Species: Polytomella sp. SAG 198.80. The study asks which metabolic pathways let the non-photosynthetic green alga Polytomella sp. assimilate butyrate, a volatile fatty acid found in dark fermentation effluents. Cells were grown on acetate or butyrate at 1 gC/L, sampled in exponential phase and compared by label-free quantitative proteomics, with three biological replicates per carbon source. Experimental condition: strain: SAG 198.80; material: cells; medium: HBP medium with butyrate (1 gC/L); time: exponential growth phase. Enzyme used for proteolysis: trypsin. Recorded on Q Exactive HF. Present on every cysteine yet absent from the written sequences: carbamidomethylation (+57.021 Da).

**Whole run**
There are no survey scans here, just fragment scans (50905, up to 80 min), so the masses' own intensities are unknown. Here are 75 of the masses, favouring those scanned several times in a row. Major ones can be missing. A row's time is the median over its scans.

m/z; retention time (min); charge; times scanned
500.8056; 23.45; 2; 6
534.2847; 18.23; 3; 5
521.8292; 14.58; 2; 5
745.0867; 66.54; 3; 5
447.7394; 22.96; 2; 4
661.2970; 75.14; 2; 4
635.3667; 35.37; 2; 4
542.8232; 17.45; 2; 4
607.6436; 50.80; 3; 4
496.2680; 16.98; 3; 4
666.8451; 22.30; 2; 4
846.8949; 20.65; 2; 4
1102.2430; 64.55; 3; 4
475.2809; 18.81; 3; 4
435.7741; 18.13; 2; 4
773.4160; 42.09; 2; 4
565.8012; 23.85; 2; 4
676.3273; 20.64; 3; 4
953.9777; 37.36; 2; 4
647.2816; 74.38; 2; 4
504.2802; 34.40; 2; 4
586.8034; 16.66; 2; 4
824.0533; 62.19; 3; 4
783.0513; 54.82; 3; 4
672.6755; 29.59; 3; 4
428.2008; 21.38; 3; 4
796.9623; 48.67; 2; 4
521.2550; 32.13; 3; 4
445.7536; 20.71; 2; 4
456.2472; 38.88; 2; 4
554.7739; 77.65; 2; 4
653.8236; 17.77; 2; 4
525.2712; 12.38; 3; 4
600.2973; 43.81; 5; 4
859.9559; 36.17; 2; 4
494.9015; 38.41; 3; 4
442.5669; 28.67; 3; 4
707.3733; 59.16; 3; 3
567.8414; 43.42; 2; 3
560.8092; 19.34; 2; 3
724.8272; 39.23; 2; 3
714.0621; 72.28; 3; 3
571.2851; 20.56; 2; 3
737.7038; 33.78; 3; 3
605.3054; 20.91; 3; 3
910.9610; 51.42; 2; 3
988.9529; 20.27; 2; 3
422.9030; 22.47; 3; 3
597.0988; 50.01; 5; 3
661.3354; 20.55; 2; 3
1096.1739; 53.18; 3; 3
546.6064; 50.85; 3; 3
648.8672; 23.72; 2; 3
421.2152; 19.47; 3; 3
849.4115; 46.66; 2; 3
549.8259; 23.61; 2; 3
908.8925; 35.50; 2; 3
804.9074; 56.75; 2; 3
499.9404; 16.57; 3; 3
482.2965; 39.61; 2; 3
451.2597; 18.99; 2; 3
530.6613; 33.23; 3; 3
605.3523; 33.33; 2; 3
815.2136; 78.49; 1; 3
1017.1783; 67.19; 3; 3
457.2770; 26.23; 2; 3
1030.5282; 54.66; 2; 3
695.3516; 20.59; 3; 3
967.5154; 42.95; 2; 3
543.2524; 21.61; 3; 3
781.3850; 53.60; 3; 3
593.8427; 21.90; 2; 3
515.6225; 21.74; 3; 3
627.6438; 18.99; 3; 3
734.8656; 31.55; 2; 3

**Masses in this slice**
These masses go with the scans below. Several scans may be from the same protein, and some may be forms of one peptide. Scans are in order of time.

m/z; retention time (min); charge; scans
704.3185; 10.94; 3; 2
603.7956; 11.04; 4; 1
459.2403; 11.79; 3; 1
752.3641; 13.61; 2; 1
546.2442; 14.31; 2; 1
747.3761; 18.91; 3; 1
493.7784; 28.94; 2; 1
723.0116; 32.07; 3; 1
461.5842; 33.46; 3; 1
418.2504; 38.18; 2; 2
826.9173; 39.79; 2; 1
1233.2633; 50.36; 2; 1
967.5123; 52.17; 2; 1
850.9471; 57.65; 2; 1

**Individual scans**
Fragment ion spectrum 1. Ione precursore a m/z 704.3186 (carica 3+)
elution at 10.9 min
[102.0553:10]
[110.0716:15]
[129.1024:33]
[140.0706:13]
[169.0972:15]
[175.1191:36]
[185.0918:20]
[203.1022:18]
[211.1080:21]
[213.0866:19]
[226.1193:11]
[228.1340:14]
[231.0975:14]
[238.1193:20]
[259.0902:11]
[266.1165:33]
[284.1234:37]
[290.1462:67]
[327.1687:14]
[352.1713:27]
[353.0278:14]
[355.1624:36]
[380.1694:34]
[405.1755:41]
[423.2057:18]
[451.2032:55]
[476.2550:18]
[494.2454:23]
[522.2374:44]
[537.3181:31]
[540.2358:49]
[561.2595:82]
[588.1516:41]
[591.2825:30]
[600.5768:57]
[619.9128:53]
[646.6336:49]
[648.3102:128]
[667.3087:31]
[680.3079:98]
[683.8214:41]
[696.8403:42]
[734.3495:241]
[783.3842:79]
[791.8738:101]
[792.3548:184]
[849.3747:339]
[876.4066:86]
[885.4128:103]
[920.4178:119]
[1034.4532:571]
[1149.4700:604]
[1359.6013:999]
Leading candidate: ETAANAGHPIN(deam)GGAGSGSGVDDR - 90%
Protein: Protein kinase domain-containing protein (PPAR00522_LOCUS4293, A0A7S0YBU5, Polytomella parva)
Explained peaks: 102.0553 = a1, 110.0716 = Imm-H, 175.1191 = y1, 203.1022 = a2, 213.0866 = b2-H2O, 231.0975 = b2, 284.1234 = b3-H2O, 290.1462 = y2, 355.1624 = b4-H2O, 380.1694 = int(NAGH), 405.1755 = y3, 540.2358 = b6-H2O, 561.2595 = y5, 680.3079 = y15++, 792.3548 = y8, 849.3747 = b9, 920.4178 = y10, 1034.4532 = y12, 1149.4700 = y13, 1359.6013 = y15

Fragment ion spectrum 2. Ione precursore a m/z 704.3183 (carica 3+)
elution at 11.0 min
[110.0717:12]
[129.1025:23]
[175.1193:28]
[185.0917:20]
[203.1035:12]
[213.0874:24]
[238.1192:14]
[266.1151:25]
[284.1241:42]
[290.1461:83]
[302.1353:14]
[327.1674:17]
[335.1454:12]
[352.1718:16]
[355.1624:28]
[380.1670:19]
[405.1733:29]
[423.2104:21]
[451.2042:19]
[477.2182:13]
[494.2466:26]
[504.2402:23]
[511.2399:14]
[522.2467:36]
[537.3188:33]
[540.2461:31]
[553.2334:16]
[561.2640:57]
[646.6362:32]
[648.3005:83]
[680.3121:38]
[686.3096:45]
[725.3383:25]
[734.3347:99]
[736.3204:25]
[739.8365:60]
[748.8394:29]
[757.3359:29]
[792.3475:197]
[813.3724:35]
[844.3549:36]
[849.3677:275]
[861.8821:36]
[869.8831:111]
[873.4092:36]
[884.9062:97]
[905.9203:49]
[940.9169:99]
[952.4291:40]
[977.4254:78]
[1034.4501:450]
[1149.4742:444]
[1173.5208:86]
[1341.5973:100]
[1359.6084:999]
Same precursor as scan 1 and at about the same time. The peaks in common include that scan's y2, y3, y5, y8, y12, y13, y15 and y15++.
Leading candidate: ETAANAGHPIN(deam)GGAGSGSGVDDR - 99%
Protein: Protein kinase domain-containing protein (PPAR00522_LOCUS4293, A0A7S0YBU5, Polytomella parva)
Explained peaks: 110.0717 = Imm-H, 175.1193 = y1, 203.1035 = a2, 213.0874 = b2-H2O, 284.1241 = b3-H2O, 290.1461 = y2, 302.1353 = b3, 355.1624 = b4-H2O, 380.1670 = int(NAGH), 405.1733 = y3, 504.2402 = y4, 540.2461 = b6-H2O, 561.2640 = y5, 648.3005 = y6, 680.3121 = y15++, 739.8365 = y16-H2O++, 748.8394 = y16++, 792.3475 = y8, 849.3677 = y9, 869.8831 = y19++, 940.9169 = y21++, 977.4254 = y11, 1034.4501 = y12, 1149.4742 = y13, 1173.5208 = b13-H2O, 1341.5973 = y15-H2O, 1359.6084 = y15

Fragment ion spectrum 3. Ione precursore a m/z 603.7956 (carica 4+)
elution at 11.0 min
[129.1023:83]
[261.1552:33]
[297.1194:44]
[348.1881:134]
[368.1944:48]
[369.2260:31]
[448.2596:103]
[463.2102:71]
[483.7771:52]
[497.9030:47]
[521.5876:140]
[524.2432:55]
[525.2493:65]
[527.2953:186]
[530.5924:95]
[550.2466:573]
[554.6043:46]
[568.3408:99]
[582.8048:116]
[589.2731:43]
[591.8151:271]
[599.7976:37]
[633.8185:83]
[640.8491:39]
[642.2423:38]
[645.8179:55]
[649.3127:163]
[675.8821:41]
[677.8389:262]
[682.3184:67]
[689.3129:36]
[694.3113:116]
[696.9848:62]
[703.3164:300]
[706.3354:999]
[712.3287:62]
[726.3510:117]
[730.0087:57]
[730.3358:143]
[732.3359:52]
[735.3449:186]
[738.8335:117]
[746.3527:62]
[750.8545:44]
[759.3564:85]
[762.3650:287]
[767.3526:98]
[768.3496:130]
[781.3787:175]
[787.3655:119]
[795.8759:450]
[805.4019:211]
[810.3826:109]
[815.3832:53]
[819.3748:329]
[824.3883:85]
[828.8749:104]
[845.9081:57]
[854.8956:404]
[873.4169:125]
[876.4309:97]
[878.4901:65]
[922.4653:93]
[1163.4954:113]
Leading candidate: QNAVEKDEEHKDIAVGVSDSNK - 90%
Protein: C2H2-type domain-containing protein (PPAR00522_LOCUS6609, A0A6U0V2M0, Polytomella parva)
Explained peaks: 129.1023 = y1-H2O, 261.1552 = y2, 297.1194 = b3-NH3, 348.1881 = y3, 463.2102 = y4, 524.2432 = b5-H2O, 550.2466 = y5, 649.3127 = y6, 689.3129 = y7-NH3, 703.3164 = b12-H2O++, 706.3354 = y7, 712.3287 = b12++, 768.3496 = b7-NH3, 795.8759 = b14-NH3++, 805.4019 = y8, 873.4169 = b16-H2O++, 876.4309 = y9, 1163.4954 = b10-NH3

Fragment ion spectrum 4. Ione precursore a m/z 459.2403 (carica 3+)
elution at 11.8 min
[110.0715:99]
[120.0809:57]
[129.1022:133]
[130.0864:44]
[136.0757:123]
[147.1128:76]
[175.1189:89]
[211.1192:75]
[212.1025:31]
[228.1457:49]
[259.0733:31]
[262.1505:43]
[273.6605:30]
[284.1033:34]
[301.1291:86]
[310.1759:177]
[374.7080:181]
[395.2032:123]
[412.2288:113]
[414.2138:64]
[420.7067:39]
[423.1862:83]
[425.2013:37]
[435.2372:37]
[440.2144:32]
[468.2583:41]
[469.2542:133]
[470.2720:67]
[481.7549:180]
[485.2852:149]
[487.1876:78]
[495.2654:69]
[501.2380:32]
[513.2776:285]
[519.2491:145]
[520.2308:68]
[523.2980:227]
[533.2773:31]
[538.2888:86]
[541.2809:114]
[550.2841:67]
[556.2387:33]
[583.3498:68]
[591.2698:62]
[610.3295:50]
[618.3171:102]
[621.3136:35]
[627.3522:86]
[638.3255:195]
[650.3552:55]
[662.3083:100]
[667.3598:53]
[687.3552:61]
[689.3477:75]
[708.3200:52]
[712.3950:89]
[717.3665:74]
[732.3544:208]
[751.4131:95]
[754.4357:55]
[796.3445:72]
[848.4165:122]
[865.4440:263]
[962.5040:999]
Leading candidate: IYHPNIDKYGR - 99%
Protein: UBC core domain-containing protein (PPAR00522_LOCUS1536, A0A7S0YA40, Polytomella parva)
Explained peaks: 110.0715 = Imm-H, 136.0757 = Imm-Y, 175.1189 = y1, 212.1025 = int(PN), 262.1505 = y4++, 301.1291 = int(YH), 395.2032 = y3, 414.2138 = b3, 440.2144 = int(PNID), 481.7549 = y8++, 523.2980 = y4, 541.2809 = y9-H2O++, 550.2841 = y9++, 638.3255 = y5, 751.4131 = y6, 848.4165 = y7-NH3, 865.4440 = y7, 962.5040 = y8

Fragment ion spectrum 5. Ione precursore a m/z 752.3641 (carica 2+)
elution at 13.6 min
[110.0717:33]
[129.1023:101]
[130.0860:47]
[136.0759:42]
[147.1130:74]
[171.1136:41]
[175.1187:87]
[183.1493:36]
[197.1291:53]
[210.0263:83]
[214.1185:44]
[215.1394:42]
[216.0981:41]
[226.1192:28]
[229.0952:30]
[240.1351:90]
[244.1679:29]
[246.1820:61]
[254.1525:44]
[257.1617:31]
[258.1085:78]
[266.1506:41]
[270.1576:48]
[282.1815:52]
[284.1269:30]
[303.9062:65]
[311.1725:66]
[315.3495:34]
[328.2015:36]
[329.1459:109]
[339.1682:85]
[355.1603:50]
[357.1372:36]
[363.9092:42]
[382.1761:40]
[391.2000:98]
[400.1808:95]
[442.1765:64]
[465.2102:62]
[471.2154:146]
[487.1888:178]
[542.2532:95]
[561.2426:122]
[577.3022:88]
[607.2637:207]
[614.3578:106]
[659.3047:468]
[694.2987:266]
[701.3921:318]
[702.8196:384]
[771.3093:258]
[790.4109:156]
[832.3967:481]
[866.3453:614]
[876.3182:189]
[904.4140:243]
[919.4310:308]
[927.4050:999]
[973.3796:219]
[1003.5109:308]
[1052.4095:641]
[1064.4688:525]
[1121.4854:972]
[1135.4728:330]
Leading candidate: no reliable match

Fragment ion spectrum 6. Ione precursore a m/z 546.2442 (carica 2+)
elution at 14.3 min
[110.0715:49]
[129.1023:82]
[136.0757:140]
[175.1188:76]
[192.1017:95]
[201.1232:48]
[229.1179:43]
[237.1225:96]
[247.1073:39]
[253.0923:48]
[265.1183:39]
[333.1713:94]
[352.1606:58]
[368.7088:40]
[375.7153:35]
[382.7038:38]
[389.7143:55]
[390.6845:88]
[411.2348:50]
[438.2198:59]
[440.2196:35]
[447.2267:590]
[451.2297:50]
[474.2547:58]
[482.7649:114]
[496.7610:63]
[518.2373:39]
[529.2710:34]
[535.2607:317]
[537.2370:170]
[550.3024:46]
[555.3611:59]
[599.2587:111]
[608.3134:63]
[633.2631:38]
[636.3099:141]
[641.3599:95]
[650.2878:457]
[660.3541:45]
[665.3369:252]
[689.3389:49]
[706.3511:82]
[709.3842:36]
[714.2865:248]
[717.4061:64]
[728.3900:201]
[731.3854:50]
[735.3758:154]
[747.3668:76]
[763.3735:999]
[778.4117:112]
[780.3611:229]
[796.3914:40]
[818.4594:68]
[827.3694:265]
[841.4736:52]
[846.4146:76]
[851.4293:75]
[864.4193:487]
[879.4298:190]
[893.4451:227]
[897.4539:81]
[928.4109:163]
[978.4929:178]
Leading candidate: YTLDNYM(ox)R - 99%
Protein: Farnesyl diphosphate synthase (PPAR00522_LOCUS9153, A0A7S0UVJ1, Polytomella parva)
Explained peaks: 136.0757 = Imm-Y, 175.1188 = y1, 237.1225 = a2, 247.1073 = b2-H2O, 265.1183 = b2, 535.2607 = y4-CH4SO, 537.2370 = prec-H2O++, 599.2587 = y4, 650.2878 = y5-CH4SO, 714.2865 = y5, 763.3735 = y6-CH4SO, 827.3694 = y6, 864.4193 = y7-CH4SO, 928.4109 = y7

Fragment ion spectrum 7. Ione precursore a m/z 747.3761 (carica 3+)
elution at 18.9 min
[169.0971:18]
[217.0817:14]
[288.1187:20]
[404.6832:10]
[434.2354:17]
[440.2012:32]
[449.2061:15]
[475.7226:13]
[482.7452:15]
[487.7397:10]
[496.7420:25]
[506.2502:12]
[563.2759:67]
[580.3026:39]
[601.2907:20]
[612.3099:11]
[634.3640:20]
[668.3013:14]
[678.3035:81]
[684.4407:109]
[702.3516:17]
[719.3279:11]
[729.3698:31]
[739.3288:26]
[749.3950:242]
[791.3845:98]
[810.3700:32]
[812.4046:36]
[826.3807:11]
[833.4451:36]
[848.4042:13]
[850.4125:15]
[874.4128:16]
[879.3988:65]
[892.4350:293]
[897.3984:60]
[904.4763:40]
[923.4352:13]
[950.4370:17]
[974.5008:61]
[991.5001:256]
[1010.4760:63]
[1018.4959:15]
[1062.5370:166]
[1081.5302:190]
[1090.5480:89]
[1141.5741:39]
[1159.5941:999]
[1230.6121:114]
Leading candidate: HKEEGSAASLAPAVTLDESATR - 99%
Protein: C2H2-type domain-containing protein (PPAR00522_LOCUS6609, A0A6U0V2M0, Polytomella parva)
Explained peaks: 169.0971 = int(AP), 217.0817 = int(ES), 288.1187 = int(ESA), 434.2354 = y4, 440.2012 = b9-H2O++, 449.2061 = b9++, 487.7397 = y9-NH3++, 496.7420 = b10-H2O++, 563.2759 = y5, 580.3026 = y11++, 668.3013 = b6, 678.3035 = y6, 739.3288 = b7, 791.3845 = y7, 810.3700 = b8, 850.4125 = y18-NH3++, 874.4128 = y8-H2O, 879.3988 = b9-H2O, 892.4350 = y8, 897.3984 = b9, 991.5001 = y9, 1010.4760 = b10, 1062.5370 = y10, 1081.5302 = b11, 1141.5741 = y11-H2O, 1159.5941 = y11, 1230.6121 = y12

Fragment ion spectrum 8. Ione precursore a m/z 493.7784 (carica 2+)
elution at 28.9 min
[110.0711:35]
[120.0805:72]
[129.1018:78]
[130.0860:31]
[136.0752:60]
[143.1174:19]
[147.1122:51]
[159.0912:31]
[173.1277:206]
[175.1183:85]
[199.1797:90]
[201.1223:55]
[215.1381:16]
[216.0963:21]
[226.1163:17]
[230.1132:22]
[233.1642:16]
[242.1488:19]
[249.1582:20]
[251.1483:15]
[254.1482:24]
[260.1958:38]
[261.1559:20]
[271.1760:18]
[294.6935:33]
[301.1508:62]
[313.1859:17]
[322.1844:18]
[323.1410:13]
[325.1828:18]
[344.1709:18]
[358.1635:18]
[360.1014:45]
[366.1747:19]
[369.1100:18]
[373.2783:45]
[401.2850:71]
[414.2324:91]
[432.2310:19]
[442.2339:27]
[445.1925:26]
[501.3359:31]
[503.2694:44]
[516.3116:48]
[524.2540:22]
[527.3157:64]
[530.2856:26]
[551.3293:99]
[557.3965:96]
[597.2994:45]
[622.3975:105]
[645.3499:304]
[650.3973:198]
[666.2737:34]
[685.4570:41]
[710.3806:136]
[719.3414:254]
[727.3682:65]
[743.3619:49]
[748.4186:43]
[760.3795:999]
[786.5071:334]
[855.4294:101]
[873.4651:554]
Leading candidate: ILDEDLLR - 99%
Protein: PPM-type phosphatase domain-containing protein (PPAR00522_LOCUS2471, A0A7S0Y8H5, Polytomella parva)
Explained peaks: 175.1183 = y1, 199.1797 = a2, 271.1760 = y2-NH3, 360.1014 = int(DED), 401.2850 = y3, 516.3116 = y4, 645.3499 = y5, 760.3795 = y6, 873.4651 = y7

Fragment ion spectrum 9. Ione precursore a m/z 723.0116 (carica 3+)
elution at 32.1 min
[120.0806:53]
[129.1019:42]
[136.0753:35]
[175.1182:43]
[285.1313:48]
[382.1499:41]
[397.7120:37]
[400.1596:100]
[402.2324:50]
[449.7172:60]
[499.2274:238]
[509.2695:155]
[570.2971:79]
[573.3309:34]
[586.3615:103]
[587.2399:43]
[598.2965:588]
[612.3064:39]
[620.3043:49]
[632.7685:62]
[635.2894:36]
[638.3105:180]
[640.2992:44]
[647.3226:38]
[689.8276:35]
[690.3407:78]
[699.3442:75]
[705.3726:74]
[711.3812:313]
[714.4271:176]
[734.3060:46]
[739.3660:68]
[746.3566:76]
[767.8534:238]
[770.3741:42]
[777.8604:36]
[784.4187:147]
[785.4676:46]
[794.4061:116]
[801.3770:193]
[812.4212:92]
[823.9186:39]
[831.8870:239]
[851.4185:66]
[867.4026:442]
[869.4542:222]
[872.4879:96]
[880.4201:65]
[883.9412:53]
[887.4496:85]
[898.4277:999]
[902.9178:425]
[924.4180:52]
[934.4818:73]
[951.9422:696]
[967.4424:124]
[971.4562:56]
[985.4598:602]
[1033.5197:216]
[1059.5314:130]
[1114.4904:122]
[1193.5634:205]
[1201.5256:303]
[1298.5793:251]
Leading candidate: HFDVVITGPSESPYEGGTFK - 99%
Protein: UBC core domain-containing protein (PPAR00522_LOCUS1536, A0A7S0YA40, Polytomella parva)
Explained peaks: 120.0806 = Imm-F, 129.1019 = y1-H2O, 136.0753 = Imm-Y, 285.1313 = b2, 382.1499 = b3-H2O, 397.7120 = b7-H2O++, 400.1596 = b3, 449.7172 = y8++, 499.2274 = b4, 509.2695 = y5, 570.2971 = a5, 598.2965 = b5, 620.3043 = y6-H2O, 638.3105 = y6, 711.3812 = b6, 794.4061 = b7-H2O, 801.3770 = y7, 812.4212 = b7, 869.4542 = b8, 880.4201 = y8-H2O, 898.4277 = y8, 967.4424 = y9-H2O, 985.4598 = y9, 1114.4904 = y10, 1201.5256 = y11, 1298.5793 = y12

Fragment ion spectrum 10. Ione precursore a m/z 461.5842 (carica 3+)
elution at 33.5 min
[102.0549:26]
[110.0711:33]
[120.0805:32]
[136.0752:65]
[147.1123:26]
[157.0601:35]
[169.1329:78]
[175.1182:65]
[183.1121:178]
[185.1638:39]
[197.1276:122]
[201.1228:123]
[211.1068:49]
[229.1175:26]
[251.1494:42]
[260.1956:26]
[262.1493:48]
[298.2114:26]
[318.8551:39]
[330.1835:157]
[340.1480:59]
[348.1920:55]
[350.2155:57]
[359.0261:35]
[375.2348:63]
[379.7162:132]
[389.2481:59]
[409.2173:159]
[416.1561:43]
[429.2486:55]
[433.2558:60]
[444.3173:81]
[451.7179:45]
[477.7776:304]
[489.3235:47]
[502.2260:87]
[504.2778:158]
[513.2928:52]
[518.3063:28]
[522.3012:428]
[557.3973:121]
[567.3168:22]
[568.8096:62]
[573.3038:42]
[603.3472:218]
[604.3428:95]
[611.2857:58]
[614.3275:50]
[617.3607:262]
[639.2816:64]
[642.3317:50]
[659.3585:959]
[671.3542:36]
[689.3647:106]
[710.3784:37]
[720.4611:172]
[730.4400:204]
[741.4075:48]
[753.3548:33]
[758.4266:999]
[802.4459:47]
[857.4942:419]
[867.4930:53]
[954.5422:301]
Leading candidate: EVEAPVVHLFSR - 99%
Protein: C2H2-type domain-containing protein (PPAR00522_LOCUS6609, A0A6U0V2M0, Polytomella parva)
Explained peaks: 102.0549 = a1, 110.0711 = Imm-H, 120.0805 = Imm-F, 169.1329 = int(PV-CO), 175.1182 = y1, 197.1276 = int(PV), 201.1228 = a2, 211.1068 = b2-H2O, 229.1175 = b2, 251.1494 = int(HL), 262.1493 = y2, 330.1835 = y5++, 340.1480 = b3-H2O, 348.1920 = int(LFS), 350.2155 = int(VHL), 379.7162 = y6++, 409.2173 = y3, 429.2486 = y7++, 433.2558 = int(PVVH), 477.7776 = y8++, 513.2928 = y9++, 522.3012 = y4, 568.8096 = y10-H2O++, 642.3317 = y5-NH3, 659.3585 = y5, 741.4075 = y6-NH3, 758.4266 = y6, 857.4942 = y7, 954.5422 = y8

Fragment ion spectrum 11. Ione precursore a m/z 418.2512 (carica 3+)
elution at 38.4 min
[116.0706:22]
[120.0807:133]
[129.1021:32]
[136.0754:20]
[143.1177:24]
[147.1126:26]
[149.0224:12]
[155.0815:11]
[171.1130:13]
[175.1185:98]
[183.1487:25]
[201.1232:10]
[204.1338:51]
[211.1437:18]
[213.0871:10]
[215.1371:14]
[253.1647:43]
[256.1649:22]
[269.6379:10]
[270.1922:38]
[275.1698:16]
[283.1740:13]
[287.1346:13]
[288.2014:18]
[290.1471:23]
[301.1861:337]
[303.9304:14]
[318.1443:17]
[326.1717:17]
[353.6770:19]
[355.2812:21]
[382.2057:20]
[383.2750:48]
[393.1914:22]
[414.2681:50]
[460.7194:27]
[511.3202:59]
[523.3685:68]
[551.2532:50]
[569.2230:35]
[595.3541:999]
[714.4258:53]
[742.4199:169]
Leading candidate: LRLPDFPLPGK - 99%
Protein: Acyl-[acyl-carrier-protein] hydrolase (PPAR00522_LOCUS1074, A0A7S0UJQ0, Polytomella parva)
Explained peaks: 120.0807 = Imm-F, 129.1021 = y1-H2O, 147.1126 = y1, 155.0815 = int(PG), 183.1487 = int(LP-CO), 204.1338 = y2, 211.1437 = int(LP), 213.0871 = int(PD), 253.1647 = b2-NH3, 256.1649 = y5++, 270.1922 = b2, 283.1740 = y3-H2O, 301.1861 = y3, 326.1717 = int(LPD), 355.2812 = a3, 383.2750 = b3, 414.2681 = y4, 511.3202 = y5, 595.3541 = b5, 714.4258 = a6, 742.4199 = b6

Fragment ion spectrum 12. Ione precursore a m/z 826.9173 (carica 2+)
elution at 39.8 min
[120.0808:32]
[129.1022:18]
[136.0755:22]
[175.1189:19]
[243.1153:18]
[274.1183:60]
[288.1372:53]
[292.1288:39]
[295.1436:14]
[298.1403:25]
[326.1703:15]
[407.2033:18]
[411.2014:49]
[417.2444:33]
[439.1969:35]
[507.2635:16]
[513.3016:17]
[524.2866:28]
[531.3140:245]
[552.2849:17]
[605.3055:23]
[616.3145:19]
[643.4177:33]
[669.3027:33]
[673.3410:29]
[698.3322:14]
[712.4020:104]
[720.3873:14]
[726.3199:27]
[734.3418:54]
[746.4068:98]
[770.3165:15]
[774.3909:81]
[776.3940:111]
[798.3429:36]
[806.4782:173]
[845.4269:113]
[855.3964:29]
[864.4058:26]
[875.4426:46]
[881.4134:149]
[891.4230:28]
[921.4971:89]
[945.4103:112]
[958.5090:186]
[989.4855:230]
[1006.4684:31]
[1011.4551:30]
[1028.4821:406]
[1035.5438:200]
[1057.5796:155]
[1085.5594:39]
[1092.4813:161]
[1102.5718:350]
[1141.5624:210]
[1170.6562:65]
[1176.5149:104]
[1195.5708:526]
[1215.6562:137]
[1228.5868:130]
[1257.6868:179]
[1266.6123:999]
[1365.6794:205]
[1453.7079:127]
Leading candidate: VGMVACNDYLLLER - 90%
Protein: Farnesyl diphosphate synthase (PPAR00522_LOCUS9153, A0A7S0UVJ1, Polytomella parva)
Explained peaks: 129.1022 = a2, 136.0755 = Imm-Y, 175.1189 = y1, 288.1372 = b3, 417.2444 = y3, 513.3016 = y4-NH3, 643.4177 = y5, 806.4782 = y6, 921.4971 = y7, 1035.5438 = y8, 1195.5708 = y9, 1266.6123 = y10, 1365.6794 = y11

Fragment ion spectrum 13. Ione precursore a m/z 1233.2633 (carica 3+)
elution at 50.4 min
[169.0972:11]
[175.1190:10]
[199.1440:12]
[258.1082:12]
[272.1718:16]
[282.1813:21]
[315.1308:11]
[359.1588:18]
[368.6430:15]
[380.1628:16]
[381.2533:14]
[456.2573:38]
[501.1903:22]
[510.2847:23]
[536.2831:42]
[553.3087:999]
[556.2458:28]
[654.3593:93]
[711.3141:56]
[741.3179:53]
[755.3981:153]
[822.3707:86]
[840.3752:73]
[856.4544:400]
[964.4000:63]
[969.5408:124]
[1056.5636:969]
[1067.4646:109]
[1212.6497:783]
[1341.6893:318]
Leading candidate: VVFSYDEFEQETPAIVEGGEQEGVSITTTPPSPR via the M+2 peak - 90%
Protein: C2H2-type domain-containing protein (PPAR00522_LOCUS6609, A0A6U0V2M0, Polytomella parva)
Explained peaks: 169.0972 = int(PA), 175.1190 = y1, 199.1440 = b2, 258.1082 = int(EQ), 272.1718 = y2, 282.1813 = int(PAI), 315.1308 = int(GEQ), 359.1588 = int(QET), 456.2573 = y4, 536.2831 = y5-NH3, 553.3087 = y5, 654.3593 = y6, 755.3981 = y7, 822.3707 = b7-H2O, 840.3752 = b7, 856.4544 = y8, 969.5408 = y9, 1056.5636 = y10, 1212.6497 = y12, 1341.6893 = y13

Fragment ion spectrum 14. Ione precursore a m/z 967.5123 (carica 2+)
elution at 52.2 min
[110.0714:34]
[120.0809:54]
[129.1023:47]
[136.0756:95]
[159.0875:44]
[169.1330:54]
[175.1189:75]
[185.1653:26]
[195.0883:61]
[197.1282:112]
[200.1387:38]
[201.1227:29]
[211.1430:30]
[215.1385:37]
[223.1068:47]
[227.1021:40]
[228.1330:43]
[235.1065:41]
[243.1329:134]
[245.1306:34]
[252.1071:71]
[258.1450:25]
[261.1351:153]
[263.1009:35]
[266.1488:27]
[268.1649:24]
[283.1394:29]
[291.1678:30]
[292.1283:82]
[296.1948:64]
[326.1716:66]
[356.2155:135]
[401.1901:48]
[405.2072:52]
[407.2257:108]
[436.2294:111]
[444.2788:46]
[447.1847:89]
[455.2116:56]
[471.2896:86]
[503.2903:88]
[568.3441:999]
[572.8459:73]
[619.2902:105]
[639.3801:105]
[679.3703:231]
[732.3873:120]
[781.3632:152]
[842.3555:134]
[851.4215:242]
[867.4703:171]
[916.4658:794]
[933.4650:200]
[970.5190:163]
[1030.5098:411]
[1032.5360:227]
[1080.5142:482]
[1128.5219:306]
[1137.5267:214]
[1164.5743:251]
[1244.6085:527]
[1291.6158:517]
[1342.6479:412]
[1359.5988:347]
Leading candidate: LELFLTADYPMAPPQVK via the M+1 peak - 75% or none of these - 25%
Protein: UBC core domain-containing protein (PPAR00522_LOCUS1536, A0A7S0YA40, Polytomella parva), if the peptide is right
Explained peaks: 120.0809 = Imm-F, 129.1023 = y1-H2O, 136.0756 = Imm-Y, 215.1385 = a2, 243.1329 = b2, 266.1488 = int(APP), 356.2155 = b3, 447.1847 = int(ADYP), 471.2896 = y4, 503.2903 = b4, 568.3441 = y5, 639.3801 = y6, 867.4703 = y8, 1128.5219 = y10-NH3

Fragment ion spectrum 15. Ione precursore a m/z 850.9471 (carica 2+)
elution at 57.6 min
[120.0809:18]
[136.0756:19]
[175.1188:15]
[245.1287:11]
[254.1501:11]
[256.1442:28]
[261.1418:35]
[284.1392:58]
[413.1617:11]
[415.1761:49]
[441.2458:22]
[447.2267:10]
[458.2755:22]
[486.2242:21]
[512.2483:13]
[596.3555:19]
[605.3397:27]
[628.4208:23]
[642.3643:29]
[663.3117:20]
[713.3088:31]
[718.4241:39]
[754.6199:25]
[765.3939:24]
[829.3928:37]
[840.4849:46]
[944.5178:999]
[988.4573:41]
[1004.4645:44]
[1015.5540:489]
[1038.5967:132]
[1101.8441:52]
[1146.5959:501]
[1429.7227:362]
Leading candidate: GTLPWMAPELFPSVR - 99%
Protein: Protein kinase domain-containing protein (PPAR00522_LOCUS4293, A0A7S0YBU5, Polytomella parva)
Explained peaks: 120.0809 = Imm-F, 175.1188 = y1, 245.1287 = int(FP), 254.1501 = b3-H2O, 256.1442 = int(PW-CO), 284.1392 = int(PW), 415.1761 = int(PWM), 441.2458 = y4-NH3, 458.2755 = y4, 605.3397 = y5, 718.4241 = y6, 944.5178 = y8, 1015.5540 = y9, 1146.5959 = y10, 1429.7227 = y12

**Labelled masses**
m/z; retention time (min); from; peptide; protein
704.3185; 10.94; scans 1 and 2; ETAANAGHPIN(deam)GGAGSGSGVDDR; Protein kinase domain-containing protein (A0A7S0YBU5)
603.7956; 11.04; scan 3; QNAVEKDEEHKDIAVGVSDSNK; C2H2-type domain-containing protein (A0A6U0V2M0)
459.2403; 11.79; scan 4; IYHPNIDKYGR; UBC core domain-containing protein (A0A7S0YA40)
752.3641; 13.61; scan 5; unknown; -
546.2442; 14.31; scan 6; YTLDNYM(ox)R; Farnesyl diphosphate synthase (A0A7S0UVJ1)
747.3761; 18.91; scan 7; HKEEGSAASLAPAVTLDESATR; C2H2-type domain-containing protein (A0A6U0V2M0)
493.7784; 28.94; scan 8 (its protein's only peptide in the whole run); ILDEDLLR; PPM-type phosphatase domain-containing protein (A0A7S0Y8H5) (rests on one peptide)
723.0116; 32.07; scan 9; HFDVVITGPSESPYEGGTFK; UBC core domain-containing protein (A0A7S0YA40)
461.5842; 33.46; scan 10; EVEAPVVHLFSR; C2H2-type domain-containing protein (A0A6U0V2M0)
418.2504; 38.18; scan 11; LRLPDFPLPGK; Acyl-[acyl-carrier-protein] hydrolase (A0A7S0UJQ0)
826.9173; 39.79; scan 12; VGMVACNDYLLLER; Farnesyl diphosphate synthase (A0A7S0UVJ1)
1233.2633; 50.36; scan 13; VVFSYDEFEQETPAIVEGGEQEGVSITTTPPSPR via the M+2 peak; C2H2-type domain-containing protein (A0A6U0V2M0)
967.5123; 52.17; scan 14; LELFLTADYPMAPPQVK via the M+1 peak (uncertain); UBC core domain-containing protein (A0A7S0YA40), if the peptide is right
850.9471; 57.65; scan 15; GTLPWMAPELFPSVR; Protein kinase domain-containing protein (A0A7S0YBU5)

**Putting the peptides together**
- Scans 1, 2 and 15: 2 peptides of Protein kinase domain-containing protein (PPAR00522_LOCUS4293, A0A7S0YBU5, Polytomella parva). These scans cover residues 442-479 of its 576 residues.
- Scans 3, 7, 10 and 13: 4 peptides of C2H2-type domain-containing protein (PPAR00522_LOCUS6609, A0A6U0V2M0, Polytomella parva). These scans cover residues 486-507, 681-714, 734-755 and 812-823 of its 899 residues.
- Scans 4 and 9: 2 peptides of UBC core domain-containing protein (PPAR00522_LOCUS1536, A0A7S0YA40, Polytomella parva). These scans cover residues 42-61 and 83-93 of its 158 residues. Scan 14 may belong here too.
- Scans 6 and 12: 2 peptides of Farnesyl diphosphate synthase (PPAR00522_LOCUS9153, A0A7S0UVJ1, Polytomella parva). These scans cover residues 125-138 and 189-196 of its 353 residues.